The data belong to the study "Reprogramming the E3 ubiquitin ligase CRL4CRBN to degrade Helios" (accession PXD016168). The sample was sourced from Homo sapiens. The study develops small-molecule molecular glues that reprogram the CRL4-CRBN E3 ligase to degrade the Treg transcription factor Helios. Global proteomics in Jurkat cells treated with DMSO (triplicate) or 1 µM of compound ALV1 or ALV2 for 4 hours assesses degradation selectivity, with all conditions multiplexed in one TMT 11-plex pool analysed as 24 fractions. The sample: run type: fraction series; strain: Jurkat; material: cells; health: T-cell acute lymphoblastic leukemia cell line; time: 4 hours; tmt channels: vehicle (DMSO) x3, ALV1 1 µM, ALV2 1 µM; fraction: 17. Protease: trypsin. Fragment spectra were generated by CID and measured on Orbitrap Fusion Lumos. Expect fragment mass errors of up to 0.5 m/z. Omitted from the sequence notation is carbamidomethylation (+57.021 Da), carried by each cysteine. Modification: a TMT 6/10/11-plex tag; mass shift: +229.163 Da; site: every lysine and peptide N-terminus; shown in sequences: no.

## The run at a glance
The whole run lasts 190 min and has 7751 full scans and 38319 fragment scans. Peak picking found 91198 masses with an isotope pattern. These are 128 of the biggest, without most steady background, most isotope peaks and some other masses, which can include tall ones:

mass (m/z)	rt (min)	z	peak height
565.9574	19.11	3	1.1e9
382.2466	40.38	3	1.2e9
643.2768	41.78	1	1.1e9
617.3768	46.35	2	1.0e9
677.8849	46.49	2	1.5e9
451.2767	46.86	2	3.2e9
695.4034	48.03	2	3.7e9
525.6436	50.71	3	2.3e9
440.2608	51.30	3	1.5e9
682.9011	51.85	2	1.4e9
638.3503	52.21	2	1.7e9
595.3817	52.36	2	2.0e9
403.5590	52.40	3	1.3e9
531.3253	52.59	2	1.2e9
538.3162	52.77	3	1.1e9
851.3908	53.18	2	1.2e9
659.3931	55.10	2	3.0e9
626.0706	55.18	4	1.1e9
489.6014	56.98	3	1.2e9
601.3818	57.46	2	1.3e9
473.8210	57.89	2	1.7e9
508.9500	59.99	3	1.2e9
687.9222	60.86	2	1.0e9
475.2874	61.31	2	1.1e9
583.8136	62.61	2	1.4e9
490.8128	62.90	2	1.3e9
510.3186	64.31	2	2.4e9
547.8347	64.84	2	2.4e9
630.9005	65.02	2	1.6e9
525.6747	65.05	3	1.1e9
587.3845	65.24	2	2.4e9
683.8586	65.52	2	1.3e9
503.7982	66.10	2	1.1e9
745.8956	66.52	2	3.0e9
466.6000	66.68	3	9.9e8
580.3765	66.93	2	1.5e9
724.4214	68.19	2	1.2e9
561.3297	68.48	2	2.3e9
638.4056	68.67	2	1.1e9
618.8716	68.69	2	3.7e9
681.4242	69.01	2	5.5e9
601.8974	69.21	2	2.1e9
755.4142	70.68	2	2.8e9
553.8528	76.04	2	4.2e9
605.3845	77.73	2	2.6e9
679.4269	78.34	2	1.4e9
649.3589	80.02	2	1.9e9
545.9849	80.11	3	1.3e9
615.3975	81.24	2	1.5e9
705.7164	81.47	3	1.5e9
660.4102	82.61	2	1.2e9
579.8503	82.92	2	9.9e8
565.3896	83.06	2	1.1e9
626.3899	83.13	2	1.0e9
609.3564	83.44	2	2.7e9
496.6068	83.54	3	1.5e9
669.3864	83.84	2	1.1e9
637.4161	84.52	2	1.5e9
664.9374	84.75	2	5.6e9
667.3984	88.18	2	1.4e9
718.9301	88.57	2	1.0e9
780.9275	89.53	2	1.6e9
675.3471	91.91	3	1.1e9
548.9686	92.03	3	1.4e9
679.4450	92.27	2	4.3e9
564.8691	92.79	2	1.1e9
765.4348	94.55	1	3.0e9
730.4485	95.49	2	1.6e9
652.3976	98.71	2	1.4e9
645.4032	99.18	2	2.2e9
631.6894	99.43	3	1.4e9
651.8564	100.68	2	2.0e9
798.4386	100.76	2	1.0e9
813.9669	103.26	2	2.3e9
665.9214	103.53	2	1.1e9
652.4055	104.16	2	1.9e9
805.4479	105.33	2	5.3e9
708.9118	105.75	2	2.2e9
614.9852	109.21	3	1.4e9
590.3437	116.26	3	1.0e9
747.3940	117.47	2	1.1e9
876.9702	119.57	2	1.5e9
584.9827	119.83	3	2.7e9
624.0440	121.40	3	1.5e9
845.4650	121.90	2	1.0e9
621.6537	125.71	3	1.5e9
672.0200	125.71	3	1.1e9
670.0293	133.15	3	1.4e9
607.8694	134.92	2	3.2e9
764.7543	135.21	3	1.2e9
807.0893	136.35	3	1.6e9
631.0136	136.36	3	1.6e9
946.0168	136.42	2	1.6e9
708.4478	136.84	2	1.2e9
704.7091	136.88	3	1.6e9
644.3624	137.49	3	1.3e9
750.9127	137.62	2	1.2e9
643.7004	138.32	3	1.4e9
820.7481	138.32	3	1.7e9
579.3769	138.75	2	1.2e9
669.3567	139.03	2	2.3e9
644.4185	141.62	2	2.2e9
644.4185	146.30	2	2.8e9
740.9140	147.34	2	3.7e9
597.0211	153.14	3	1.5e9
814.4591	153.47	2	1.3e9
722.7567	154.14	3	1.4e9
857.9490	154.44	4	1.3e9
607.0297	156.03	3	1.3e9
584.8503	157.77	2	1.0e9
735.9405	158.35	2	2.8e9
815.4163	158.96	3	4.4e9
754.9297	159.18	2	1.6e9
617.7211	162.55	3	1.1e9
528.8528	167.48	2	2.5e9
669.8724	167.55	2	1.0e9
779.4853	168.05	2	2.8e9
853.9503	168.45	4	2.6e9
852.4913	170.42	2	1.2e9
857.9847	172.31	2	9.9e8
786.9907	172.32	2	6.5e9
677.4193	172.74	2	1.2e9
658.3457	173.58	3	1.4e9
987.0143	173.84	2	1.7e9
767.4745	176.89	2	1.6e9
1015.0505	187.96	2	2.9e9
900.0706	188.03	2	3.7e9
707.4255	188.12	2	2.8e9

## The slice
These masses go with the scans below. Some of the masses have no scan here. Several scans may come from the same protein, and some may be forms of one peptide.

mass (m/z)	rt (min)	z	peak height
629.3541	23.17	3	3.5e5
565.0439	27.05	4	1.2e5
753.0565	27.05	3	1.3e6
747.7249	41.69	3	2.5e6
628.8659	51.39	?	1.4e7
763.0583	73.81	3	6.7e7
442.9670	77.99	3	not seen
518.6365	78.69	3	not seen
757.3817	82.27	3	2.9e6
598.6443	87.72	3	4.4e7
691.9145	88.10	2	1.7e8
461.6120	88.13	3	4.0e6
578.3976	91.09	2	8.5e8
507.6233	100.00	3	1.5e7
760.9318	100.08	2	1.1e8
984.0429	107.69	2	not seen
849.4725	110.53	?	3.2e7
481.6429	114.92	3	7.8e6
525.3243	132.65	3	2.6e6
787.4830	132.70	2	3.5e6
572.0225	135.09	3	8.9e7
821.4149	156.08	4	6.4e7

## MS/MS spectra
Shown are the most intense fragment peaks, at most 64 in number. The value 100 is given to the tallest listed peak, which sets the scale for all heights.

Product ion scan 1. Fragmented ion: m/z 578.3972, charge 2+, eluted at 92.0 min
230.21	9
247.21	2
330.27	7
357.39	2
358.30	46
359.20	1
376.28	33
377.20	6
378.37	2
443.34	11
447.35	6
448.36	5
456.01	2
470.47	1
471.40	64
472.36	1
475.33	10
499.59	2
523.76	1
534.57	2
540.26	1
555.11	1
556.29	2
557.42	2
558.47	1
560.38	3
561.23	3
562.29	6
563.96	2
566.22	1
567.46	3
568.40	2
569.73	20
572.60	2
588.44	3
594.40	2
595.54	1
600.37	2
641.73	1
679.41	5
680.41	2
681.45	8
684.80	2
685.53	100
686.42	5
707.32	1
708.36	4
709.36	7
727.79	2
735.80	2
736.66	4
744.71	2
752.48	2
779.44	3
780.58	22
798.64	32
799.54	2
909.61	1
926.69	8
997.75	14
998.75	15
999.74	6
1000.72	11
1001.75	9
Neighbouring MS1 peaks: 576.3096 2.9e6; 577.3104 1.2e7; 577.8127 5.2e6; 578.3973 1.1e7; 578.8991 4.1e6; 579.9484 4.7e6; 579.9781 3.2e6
Peak annotations: y1 +K = 376.28; y3 +VI = 588.44; y4 +P = 685.53; y5 +L = 798.64; b2 +AG = 358.30; b3 +L = 471.40; b4 +P = 568.40; b6 +VI = 780.58; a2 = 330.27; a3 = 443.34; parent-H2O++ = 569.73; b2 isotope = 359.20; y1 isotope = 377.20; y4 isotope = 686.42; y5 isotope = 799.54
Shortlist:
1. AGLPVIK - 70%
From: Cardiomyopathy-associated protein 5 (CMYA5, Q8N3K9), if the peptide is right

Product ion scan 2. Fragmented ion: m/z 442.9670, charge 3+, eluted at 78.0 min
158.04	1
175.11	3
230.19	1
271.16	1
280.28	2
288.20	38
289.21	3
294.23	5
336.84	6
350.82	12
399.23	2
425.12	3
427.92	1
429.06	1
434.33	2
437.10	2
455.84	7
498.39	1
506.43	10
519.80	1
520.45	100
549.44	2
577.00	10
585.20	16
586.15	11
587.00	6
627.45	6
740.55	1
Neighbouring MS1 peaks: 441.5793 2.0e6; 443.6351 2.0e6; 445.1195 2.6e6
Peak annotations: y1 +R = 175.11; y2 +L = 288.20; y5 +PIE = 627.45; y6 +L = 740.55; b1++ +K = 294.23; b2++ +L = 350.82; b4++ +PI = 455.84; b5++ +E = 520.45; b6++ +L = 577.00; parent-H2O+++ = 437.10
Shortlist:
1. KLPIELR - 99%
From: Pyridoxal phosphate phosphatase PHOSPHO2 (PHOSPHO2, Q8TCD6)

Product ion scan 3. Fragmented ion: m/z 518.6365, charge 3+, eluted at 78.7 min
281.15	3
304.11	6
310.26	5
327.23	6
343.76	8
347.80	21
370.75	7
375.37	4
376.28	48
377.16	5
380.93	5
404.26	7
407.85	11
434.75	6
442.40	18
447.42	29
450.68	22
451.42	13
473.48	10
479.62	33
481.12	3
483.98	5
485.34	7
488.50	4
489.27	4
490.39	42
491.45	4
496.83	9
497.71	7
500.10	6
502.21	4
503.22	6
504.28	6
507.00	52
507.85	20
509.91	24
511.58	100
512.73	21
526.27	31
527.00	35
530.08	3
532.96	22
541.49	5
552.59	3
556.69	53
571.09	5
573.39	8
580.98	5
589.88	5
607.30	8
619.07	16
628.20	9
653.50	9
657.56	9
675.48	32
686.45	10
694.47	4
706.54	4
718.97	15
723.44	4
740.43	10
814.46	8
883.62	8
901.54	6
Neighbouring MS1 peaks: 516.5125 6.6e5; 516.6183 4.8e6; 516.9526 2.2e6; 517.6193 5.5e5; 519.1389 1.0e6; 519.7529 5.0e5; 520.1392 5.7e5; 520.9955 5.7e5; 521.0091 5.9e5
Peak annotations: y1 +K = 376.28; y2 +N = 490.39; y3 +Y = 653.50; y4 +S = 740.43; y4++ = 370.75; y5++ +Q = 434.75; b3 +ETL = 573.39; b4 +L = 686.45; b4++ = 343.76; b5 +Q = 814.46; b5++ = 407.85; b6 +S = 901.54; b6++ = 451.42; b7++ +Y = 532.96; b6-H2O++ or b2-H2O = 442.40; y1 isotope = 377.16
Shortlist:
1. ETLLQSYNK - 99%
From: Mediator of RNA polymerase II transcription subunit 22 (MED22, Q15528)

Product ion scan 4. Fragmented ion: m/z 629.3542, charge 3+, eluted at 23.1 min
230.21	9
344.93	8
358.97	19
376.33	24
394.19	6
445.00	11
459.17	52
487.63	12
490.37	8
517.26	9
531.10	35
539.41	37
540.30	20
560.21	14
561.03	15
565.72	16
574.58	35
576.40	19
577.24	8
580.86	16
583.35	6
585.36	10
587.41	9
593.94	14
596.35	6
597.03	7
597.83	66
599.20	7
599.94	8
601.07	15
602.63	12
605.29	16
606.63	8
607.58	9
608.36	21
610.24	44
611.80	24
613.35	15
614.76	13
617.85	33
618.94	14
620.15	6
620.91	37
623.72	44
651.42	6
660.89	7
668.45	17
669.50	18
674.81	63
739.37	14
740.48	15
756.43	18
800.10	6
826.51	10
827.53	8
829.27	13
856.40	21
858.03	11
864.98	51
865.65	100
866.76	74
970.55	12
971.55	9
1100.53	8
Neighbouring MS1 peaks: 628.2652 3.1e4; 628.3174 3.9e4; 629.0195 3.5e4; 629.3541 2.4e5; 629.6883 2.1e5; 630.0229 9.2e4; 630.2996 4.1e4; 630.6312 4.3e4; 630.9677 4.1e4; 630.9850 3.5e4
Peak annotations: y1 +K = 376.33; y2 +Y = 539.41; y3 +E = 668.45; y4 +A = 739.37; y5 +S = 826.51; y7 +GS = 970.55; b1 +K = 587.41; b2++ +E = 358.97; b3++ +A = 394.19; b4++ +E = 459.17; b5++ +G = 487.63; b6++ +S = 531.10; b7++ +S = 574.58; b8++ +A = 610.24; b9++ +E = 674.81; y3-NH3 = 651.42; b8-H2O++ = 601.07; parent-H2O+++ = 623.72; y7 isotope = 971.55
Shortlist:
1. KEAEGSSAEYK - 99%
From: Nuclear autoantigenic sperm protein (NASP, P49321)

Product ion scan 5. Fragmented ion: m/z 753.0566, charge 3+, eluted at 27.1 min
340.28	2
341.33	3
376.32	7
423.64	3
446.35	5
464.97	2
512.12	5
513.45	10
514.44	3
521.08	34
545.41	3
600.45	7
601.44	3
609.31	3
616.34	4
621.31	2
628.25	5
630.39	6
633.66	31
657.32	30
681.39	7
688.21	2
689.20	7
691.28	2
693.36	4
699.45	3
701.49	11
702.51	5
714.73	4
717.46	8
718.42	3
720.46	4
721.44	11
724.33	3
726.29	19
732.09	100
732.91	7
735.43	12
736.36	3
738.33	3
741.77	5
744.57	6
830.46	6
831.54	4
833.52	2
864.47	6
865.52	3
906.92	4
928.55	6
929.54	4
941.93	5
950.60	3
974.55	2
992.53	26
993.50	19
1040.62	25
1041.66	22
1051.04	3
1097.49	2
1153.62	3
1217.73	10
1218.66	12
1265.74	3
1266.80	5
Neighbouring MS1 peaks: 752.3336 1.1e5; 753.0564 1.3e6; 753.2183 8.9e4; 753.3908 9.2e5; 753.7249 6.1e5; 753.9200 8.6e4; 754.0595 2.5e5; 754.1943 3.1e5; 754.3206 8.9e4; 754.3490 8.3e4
Peak annotations: y1 +K = 376.32; y2 +H = 513.45; y3 +S = 600.45; y4 +T = 701.49; y5 +E = 830.46; y7 +PL = 1040.62; y7++ = 521.08; y9 +PQ = 1265.74; y9++ = 633.66; b2 +ES = 446.35; b4 +PS = 630.39; b5 +S = 717.46; b6 +M[Oxidation] = 864.47; b7 +Q = 992.53; b8++ +P = 545.41; b9 +Q = 1217.73; b9++ = 609.31; b5-H2O = 699.45; b7-H2O = 974.55; y2 isotope = 514.44; y3 isotope = 601.44; y4 isotope = 702.51; b5 isotope = 718.42; y5 isotope = 831.54; b6 isotope = 865.52; b7 isotope = 993.50
Shortlist:
1. ESPSSM[Oxidation]QPQPLETSHK - 99%
From: Zinc finger and SCAN domain-containing protein 21 (ZSCAN21, Q9Y5A6)

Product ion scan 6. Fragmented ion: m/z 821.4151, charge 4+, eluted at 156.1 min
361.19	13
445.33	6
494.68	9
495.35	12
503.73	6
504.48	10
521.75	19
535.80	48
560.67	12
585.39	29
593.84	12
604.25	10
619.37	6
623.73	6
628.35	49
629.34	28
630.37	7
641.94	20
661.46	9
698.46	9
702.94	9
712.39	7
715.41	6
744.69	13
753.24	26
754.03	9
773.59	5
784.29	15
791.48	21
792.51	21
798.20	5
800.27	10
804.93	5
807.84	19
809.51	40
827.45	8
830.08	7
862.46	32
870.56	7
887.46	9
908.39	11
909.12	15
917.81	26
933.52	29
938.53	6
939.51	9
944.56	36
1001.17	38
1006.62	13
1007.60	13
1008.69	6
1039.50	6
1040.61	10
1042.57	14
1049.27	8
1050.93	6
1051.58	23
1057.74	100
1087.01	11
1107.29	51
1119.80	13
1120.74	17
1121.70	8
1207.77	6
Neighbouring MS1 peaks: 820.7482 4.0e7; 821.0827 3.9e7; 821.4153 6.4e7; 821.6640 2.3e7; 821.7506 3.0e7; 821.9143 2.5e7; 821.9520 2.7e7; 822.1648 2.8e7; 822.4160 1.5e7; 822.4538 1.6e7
Peak annotations: y8 = 870.56; y10++ +CR = 593.84; y14++ = 830.08; y15++ +D = 887.46; y16++ +N = 944.56; y17++ +L = 1001.17; y18++ +I = 1057.74; y19++ +V = 1107.29; y20+++ +H = 784.29; b3 +EEM = 619.37; b5 +QD = 862.46; b6 +A = 933.52; b7++ +H = 535.80; b8++ +V = 585.39; b9++ +I = 641.94; b10++ +L = 698.46
Shortlist:
1. EEMQDAHVILNDITEECRPPSSLITR - 90%
From: Integrin-linked kinase-associated serine/threonine phosphatase 2C (ILKAP, Q9H0C8)

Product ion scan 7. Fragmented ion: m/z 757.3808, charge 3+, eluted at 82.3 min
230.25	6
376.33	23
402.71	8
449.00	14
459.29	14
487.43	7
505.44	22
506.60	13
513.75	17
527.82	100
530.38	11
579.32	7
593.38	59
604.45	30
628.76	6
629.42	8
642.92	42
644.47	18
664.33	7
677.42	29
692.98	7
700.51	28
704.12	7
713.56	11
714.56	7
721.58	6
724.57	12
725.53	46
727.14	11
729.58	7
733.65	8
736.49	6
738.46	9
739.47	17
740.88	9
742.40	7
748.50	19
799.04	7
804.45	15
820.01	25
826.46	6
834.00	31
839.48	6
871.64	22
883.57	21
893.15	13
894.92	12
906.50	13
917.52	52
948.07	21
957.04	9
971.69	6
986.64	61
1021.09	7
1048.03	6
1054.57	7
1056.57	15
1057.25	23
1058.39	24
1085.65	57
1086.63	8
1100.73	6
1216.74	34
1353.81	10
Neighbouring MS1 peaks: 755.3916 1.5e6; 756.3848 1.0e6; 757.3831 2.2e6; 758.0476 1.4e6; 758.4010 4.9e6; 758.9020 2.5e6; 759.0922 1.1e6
Peak annotations: y1 +K = 376.33; y2 +E = 505.44; y3 +V = 604.45; y6 +N[Ammonia-loss]GI = 871.64; y7 +D = 986.64; y8 +V = 1085.65; y9 +M = 1216.74; y10 +H = 1353.81; y10++ = 677.42; y14++ = 906.50; b2 +ND = 459.29; b2++ = 230.25; b3 +A = 530.38; b4 +N = 644.47; b5 +C = 804.45; b6 +I = 917.52; b7 +H = 1054.57; b7++ = 527.82; b8++ +M = 593.38; b9++ +V = 642.92; b13++ = 834.00; b14++ +V = 883.57; b15++ +E = 948.07; y2-H2O = 487.43; b10++ or y4-NH3 = 700.51; y8 isotope = 1086.63
Shortlist:
1. NDANCIHMVDN[Ammonia-loss]GIVEK - 70%
From: Rap1 GTPase-GDP dissociation stimulator 1 (RAP1GDS1, P52306), if the peptide is right

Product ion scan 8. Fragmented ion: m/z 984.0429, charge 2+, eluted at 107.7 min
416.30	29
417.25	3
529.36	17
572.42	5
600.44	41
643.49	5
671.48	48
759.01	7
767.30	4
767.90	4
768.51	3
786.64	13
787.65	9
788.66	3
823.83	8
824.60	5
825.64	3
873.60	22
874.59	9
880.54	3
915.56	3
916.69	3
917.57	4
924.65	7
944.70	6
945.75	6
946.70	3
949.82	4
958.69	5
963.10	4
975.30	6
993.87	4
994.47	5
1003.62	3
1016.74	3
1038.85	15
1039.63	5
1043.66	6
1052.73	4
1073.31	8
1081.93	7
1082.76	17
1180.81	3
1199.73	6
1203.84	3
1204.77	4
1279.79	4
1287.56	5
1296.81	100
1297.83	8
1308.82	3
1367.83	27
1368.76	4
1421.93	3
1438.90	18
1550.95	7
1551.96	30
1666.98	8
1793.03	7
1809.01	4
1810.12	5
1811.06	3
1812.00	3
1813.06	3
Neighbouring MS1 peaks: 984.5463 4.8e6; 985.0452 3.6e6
Peak annotations: y7 = 915.56; y8 +Q = 1043.66; y10 +GV = 1199.73; y11 +P = 1296.81; y12 +A = 1367.83; y13 +A = 1438.90; y14 +L = 1551.96; y15 +D = 1666.98; b2 +AD = 416.30; b3 +L = 529.36; b4 +A = 600.44; b5 +A = 671.48; b6 +P = 768.51; b8 +GV = 924.65; b9 +Q = 1052.73; b10 +Q = 1180.81; b11 +Q = 1308.82; b12 +L = 1421.93; b13 +E = 1550.95; b15 +LE = 1793.03; y11-NH3 = 1279.79; a4 = 572.42; a5 = 643.49; parent-H2O++ = 975.30; y11 isotope = 1297.83; y12 isotope = 1368.76
Shortlist:
1. ADLAAPGVQQQLELER - 99%
From: Serine/threonine-protein kinase N1 (PKN1, Q16512)

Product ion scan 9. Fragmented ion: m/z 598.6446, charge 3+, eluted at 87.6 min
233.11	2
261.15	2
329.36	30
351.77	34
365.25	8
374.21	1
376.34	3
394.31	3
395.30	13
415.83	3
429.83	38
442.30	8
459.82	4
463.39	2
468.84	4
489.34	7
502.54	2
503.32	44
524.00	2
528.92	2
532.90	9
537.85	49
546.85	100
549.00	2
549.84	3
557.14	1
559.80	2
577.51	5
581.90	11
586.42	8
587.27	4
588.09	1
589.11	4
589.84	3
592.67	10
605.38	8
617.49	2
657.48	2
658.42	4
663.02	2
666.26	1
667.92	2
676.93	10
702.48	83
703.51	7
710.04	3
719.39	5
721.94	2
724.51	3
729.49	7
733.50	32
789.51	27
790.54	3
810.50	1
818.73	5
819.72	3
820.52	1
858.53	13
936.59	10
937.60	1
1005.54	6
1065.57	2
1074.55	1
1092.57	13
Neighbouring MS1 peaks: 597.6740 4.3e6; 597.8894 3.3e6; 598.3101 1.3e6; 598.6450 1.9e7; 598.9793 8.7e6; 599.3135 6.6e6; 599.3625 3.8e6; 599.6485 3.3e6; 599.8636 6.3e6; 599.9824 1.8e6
Peak annotations: y3 +PGR = 329.36; y4 +L = 442.30; y5 +Y = 605.38; y6 +P = 702.48; y6++ = 351.77; y7 +S = 789.51; y7++ = 395.30; y8 +F = 936.59; y8++ = 468.84; y9 +E = 1065.57; b4 = 658.42; b5 +A = 729.49; b5++ = 365.25; b6 +E = 858.53; b6++ = 429.83; b7 +F = 1005.54; b7++ = 503.32; b8 +S = 1092.57; b8++ = 546.85; b11++ +PYL = 733.50; y8-H2O++ = 459.82; b8-H2O++ = 537.85; b9-H2O++ = 586.42; b11-H2O++ = 724.51; b10++ or y12-H2O++ = 676.93; parent-H2O+++ = 592.67; y6 isotope = 703.51; y7 isotope = 790.54; y8 isotope = 937.60
Shortlist:
1. HGYAAEFSPYLPGR - 99%
From: Peroxisomal targeting signal 2 receptor (PEX7, O00628)

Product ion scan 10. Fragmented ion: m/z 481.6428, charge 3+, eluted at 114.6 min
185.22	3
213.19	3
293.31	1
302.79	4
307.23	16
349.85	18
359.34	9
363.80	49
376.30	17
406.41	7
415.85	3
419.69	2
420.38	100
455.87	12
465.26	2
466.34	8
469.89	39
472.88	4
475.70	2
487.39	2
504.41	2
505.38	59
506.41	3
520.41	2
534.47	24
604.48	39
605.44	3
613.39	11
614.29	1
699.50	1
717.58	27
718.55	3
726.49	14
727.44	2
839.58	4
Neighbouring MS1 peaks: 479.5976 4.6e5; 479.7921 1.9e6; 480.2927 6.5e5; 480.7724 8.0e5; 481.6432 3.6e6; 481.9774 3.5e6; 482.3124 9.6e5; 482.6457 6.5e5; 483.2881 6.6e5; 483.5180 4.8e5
Peak annotations: y1 +K = 376.30; y2 +E = 505.38; y3 +V = 604.48; y3++ = 302.79; y4 +L = 717.58; y5++ +I = 415.85; b2 +VH = 466.34; b3 +F = 613.39; b3++ = 307.23; b4 +I = 726.49; b4++ = 363.80; b5 +L = 839.58; b5++ = 420.38; b6++ +V = 469.89; b7++ +E = 534.47; y2-H2O = 487.39; y4++ or y1-NH3 = 359.34; parent-H2O+++ = 475.70; y2 isotope = 506.41; y3 isotope = 605.44; b3 isotope = 614.29; y4 isotope = 718.55; b4 isotope = 727.44
Shortlist:
1. VHFILVEK - 99%
From: tRNA:m(4)X modification enzyme TRM13 homolog (TRMT13, Q9NUP7)

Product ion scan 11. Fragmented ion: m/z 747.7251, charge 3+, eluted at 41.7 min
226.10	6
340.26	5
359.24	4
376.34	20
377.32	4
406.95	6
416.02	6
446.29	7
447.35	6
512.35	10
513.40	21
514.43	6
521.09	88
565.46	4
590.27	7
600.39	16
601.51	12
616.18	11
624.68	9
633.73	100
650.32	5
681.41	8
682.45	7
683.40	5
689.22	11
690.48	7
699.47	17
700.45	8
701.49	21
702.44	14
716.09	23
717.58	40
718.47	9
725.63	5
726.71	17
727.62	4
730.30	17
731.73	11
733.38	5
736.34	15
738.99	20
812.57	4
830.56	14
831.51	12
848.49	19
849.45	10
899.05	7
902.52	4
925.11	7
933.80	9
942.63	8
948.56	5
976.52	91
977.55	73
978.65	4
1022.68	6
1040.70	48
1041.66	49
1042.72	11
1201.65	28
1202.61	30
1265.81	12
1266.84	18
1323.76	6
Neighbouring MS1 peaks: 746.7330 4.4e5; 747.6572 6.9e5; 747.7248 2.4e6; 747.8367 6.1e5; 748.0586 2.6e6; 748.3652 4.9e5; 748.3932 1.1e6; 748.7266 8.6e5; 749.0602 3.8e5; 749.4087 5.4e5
Compared with scan 5, the neutral mass is about 15.99 Da lighter. The peaks in common include scan 5's y2, y3, y4, y5, y7, y7++, y9 and y9++. Moved by the same mass: scan 5's b6 to 848.49, b7 to 976.52, b9 to 1201.65.
Peak annotations: y1 +K = 376.34; y2 +H = 513.40; y3 +S = 600.39; y4 +T = 701.49; y5 +E = 830.56; y7 +PL = 1040.70; y7++ = 521.09; y9 +PQ = 1265.81; y9++ = 633.73; b1 +E = 359.24; b2 +S = 446.29; b5 +PSS = 717.58; b6 +M = 848.49; b7 +Q = 976.52; b9 +PQ = 1201.65; b15++ = 933.80; y7-H2O = 1022.68; b5-H2O = 699.47; a7 = 948.56; y1 isotope = 377.32; y2 isotope = 514.43; b5-H2O isotope = 700.45; b5 isotope = 718.47; b6 isotope = 849.45
Shortlist:
1. ESPSSMQPQPLETSHK - 99%
From: Zinc finger and SCAN domain-containing protein 21 (ZSCAN21, Q9Y5A6)

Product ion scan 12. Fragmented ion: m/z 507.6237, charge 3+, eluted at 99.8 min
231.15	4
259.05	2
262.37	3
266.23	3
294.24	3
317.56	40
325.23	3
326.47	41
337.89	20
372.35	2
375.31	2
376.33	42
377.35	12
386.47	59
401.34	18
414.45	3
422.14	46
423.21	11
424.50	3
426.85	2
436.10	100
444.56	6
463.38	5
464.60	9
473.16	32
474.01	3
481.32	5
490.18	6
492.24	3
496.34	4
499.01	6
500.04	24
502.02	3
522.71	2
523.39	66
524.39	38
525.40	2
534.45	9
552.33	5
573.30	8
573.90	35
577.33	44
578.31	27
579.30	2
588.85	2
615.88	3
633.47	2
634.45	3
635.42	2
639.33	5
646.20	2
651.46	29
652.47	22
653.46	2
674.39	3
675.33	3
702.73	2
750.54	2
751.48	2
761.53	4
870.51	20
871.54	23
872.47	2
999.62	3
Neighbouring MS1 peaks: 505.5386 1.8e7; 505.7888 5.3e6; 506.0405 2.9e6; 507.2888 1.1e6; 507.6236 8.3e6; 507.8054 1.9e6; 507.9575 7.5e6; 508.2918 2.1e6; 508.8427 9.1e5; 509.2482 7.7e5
Peak annotations: y1 +K = 376.33; y2 +F = 523.39; y3 +Q = 651.46; y3++ = 326.47; y4 +V = 750.54; y5++ +P = 424.50; y6++ +P = 473.16; b3 +SEM = 577.33; b4 +P = 674.39; b4++ = 337.89; b5++ +P = 386.47; b6 +V = 870.51; b6++ = 436.10; b7++ +Q = 500.04; b8++ +F = 573.30; y3-H2O = 633.47; y3-NH3 = 634.45; y1 isotope = 377.35
Shortlist:
1. SEMPPVQFK - 99%
From: Rap1 GTPase-GDP dissociation stimulator 1 (RAP1GDS1, P52306)

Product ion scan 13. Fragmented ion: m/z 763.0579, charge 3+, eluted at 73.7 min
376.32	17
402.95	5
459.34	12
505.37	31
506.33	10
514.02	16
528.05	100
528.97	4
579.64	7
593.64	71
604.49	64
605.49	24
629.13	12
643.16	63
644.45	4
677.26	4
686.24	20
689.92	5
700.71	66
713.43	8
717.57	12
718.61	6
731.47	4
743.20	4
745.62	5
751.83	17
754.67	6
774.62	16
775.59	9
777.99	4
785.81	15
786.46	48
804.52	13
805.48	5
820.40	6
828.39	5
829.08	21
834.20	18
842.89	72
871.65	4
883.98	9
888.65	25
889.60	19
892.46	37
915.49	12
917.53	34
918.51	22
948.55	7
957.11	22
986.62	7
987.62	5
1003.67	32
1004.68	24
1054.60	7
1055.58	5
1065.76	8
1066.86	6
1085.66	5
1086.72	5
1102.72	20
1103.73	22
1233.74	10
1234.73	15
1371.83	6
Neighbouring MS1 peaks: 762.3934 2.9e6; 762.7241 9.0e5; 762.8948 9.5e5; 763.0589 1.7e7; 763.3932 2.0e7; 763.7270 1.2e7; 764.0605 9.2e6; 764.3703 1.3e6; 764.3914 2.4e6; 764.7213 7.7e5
Peak annotations: y1 +K = 376.32; y2 +E = 505.37; y3 +V = 604.49; y4 +I = 717.57; y5 +G = 774.62; y6 +N = 888.65; y7 +D = 1003.67; y8 +V = 1102.72; y9 +M = 1233.74; y10++ +H = 686.24; b2 +ND = 459.34; b4 +AN = 644.45; b5 +C = 804.52; b6 +I = 917.53; b7 +H = 1054.60; b7++ = 528.05; b8++ +M = 593.64; b9++ +V = 643.16; b10++ +D = 700.71; b12++ +NG = 785.81; b13++ +I = 842.89; y6-NH3 = 871.65; y7-NH3 = 986.62; y8-NH3 = 1085.66; y2 isotope = 506.33; y3 isotope = 605.49; y4 isotope = 718.61; y5 isotope = 775.59; b5 isotope = 805.48; b6 isotope = 918.51; y7-NH3 isotope = 987.62; y7 isotope = 1004.68; b7 isotope = 1055.58
Shortlist:
1. NDANCIHMVDNGIVEK - 99%
From: Rap1 GTPase-GDP dissociation stimulator 1 (RAP1GDS1, P52306)

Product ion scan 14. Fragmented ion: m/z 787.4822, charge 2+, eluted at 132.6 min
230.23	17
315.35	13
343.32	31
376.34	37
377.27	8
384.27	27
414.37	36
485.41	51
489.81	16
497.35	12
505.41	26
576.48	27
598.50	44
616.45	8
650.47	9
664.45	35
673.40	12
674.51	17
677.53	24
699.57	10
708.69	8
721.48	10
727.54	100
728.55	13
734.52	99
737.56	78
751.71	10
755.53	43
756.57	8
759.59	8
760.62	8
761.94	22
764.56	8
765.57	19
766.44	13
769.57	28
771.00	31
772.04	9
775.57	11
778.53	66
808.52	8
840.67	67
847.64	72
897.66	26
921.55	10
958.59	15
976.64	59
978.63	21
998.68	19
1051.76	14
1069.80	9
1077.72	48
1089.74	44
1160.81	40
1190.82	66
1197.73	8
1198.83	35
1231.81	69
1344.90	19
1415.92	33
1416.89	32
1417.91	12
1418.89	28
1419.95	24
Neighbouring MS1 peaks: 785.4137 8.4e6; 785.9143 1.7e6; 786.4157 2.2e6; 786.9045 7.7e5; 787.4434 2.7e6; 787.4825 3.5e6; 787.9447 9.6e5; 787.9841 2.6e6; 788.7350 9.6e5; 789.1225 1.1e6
Peak annotations: y1 +K = 376.34; y2 +E = 505.41; y3 +A = 576.48; y4 +T = 677.53; y5 +G = 734.52; y6 +L = 847.64; y7 +E = 976.64; y8 +L = 1089.74; y9 +A = 1160.81; y10 +A = 1231.81; y10++ = 616.45; b1 +I = 343.32; b2 +A = 414.37; b3 +A = 485.41; b4 +L = 598.50; b5 +E = 727.54; b6 +L = 840.67; b7 +G = 897.66; b8 +T = 998.68; b9 +A = 1069.80; b10 +E = 1198.83; y7-H2O = 958.59; b9-H2O = 1051.76; a1 = 315.35; a5 = 699.57; parent-H2O++ = 778.53; y1 isotope = 377.27; b5 isotope = 728.55
Shortlist:
1. IAALELGTAEK - 99%
From: Rap1 GTPase-GDP dissociation stimulator 1 (RAP1GDS1, P52306)

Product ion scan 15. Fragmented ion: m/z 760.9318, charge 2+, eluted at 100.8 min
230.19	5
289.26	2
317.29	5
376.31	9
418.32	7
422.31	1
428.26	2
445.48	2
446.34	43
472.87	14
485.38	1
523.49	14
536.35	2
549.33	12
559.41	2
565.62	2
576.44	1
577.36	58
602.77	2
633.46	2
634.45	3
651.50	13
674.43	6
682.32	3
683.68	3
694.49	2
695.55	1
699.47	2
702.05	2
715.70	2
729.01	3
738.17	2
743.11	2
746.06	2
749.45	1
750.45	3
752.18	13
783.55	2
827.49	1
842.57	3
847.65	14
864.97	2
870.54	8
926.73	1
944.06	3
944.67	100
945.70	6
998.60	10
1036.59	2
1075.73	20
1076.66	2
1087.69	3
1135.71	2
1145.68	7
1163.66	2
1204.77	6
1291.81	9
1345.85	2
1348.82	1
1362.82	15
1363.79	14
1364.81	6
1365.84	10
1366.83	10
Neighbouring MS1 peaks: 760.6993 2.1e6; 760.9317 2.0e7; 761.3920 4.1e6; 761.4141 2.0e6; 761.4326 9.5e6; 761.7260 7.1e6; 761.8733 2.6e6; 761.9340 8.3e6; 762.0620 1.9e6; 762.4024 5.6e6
Same neutral mass as scan 12, at another charge. Recurring here: scan 12's b3, b4, b6, y1, y2, y3, y4 and y6++.
Peak annotations: y1 +K = 376.31; y2 +F = 523.49; y3 +Q = 651.50; y4 +V = 750.45; y5 +P = 847.65; y6 +P = 944.67; y6++ = 472.87; y7 +M = 1075.73; y8 +E = 1204.77; b1 +S = 317.29; b2 +E = 446.34; b3 +M = 577.36; b4 +P = 674.43; b6 +PV = 870.54; b7 +Q = 998.60; b8 +F = 1145.68; y3-NH3 = 634.45; b3-H2O = 559.41; a2 = 418.32; a3 = 549.33; a6 = 842.57; parent-H2O++ = 752.18; y6 isotope = 945.70; y7 isotope = 1076.66
Shortlist:
1. SEMPPVQFK - 99%
From: Rap1 GTPase-GDP dissociation stimulator 1 (RAP1GDS1, P52306)

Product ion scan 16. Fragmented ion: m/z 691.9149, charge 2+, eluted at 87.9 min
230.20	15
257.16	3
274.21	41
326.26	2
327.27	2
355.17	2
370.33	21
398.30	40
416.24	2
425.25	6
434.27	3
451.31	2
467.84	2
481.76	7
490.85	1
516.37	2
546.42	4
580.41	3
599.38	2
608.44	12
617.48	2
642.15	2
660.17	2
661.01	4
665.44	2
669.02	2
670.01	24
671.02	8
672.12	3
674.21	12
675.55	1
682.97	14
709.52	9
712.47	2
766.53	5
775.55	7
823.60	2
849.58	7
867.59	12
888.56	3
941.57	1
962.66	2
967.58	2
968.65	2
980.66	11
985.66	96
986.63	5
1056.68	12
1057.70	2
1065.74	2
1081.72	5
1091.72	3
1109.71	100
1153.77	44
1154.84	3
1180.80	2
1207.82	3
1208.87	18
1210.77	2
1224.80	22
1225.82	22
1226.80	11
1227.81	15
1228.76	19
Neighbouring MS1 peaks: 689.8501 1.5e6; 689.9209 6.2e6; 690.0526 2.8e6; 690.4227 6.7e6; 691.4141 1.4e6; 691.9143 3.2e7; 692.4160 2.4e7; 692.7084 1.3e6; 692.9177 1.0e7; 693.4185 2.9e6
Peak annotations: y2 +VR = 274.21; y4 +LE = 516.37; y7 +TGT = 775.55; y8 +L = 888.56; y9 +P = 985.66; y10 +A = 1056.68; b1 +P = 327.27; b2 +A = 398.30; b4 +PL = 608.44; b5 +T = 709.52; b6 +G = 766.53; b7 +T = 867.59; b8 +L = 980.66; b9 +E = 1109.71; b10 +V = 1208.87; y2-NH3 = 257.16; y9-H2O = 967.58; b7-H2O = 849.58; b8-H2O = 962.66; b9-H2O = 1091.72; a2 = 370.33; a4 = 580.41; a9 = 1081.72; parent-H2O++ = 682.97; y9 isotope = 986.63; y10 isotope = 1057.70
Shortlist:
1. PAPLTGTLEVR - 99%
From: Serine/threonine-protein kinase N1 (PKN1, Q16512)

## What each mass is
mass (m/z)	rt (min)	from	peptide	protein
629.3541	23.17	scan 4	KEAEGSSAEYK	NASP
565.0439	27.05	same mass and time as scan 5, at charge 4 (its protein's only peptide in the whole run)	ESPSSM[Oxidation]QPQPLETSHK	ZSCAN21 (rests on one peptide)
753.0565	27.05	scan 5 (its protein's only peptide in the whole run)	ESPSSM[Oxidation]QPQPLETSHK	ZSCAN21 (rests on one peptide)
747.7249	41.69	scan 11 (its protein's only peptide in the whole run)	ESPSSMQPQPLETSHK	ZSCAN21 (rests on one peptide)
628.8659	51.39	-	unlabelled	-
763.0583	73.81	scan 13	NDANCIHMVDNGIVEK	RAP1GDS1
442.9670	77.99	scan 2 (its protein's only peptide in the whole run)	KLPIELR	PHOSPHO2 (rests on one peptide)
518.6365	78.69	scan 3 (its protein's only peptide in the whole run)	ETLLQSYNK	MED22 (rests on one peptide)
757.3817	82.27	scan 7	NDANCIHMVDN[Ammonia-loss]GIVEK (uncertain)	RAP1GDS1, if the peptide is right
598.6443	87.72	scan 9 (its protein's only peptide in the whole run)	HGYAAEFSPYLPGR	PEX7 (rests on one peptide)
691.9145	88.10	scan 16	PAPLTGTLEVR	PKN1
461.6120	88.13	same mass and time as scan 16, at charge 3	PAPLTGTLEVR	PKN1
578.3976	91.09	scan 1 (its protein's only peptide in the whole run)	AGLPVIK (uncertain)	CMYA5, if the peptide is right (rests on one peptide)
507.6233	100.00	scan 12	SEMPPVQFK	RAP1GDS1
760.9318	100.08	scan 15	SEMPPVQFK	RAP1GDS1
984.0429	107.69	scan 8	ADLAAPGVQQQLELER	PKN1
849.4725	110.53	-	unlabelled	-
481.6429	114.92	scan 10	VHFILVEK	TRMT13
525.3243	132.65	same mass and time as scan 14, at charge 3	IAALELGTAEK	RAP1GDS1
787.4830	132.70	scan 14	IAALELGTAEK	RAP1GDS1
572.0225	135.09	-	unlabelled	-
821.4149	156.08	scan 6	EEMQDAHVILNDITEECRPPSSLITR	ILKAP

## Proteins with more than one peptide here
- Scans 8 and 16: 2 peptides of Serine/threonine-protein kinase N1 (PKN1, Q16512). These scans cover residues 24-39 and 319-329 of its 942 residues.
- Scans 12, 13, 14 and 15: 3 peptides of Rap1 GTPase-GDP dissociation stimulator 1 (RAP1GDS1, P52306). These scans cover residues 346-361, 413-421 and 517-527 of its 607 residues. Scan 7 may belong here too.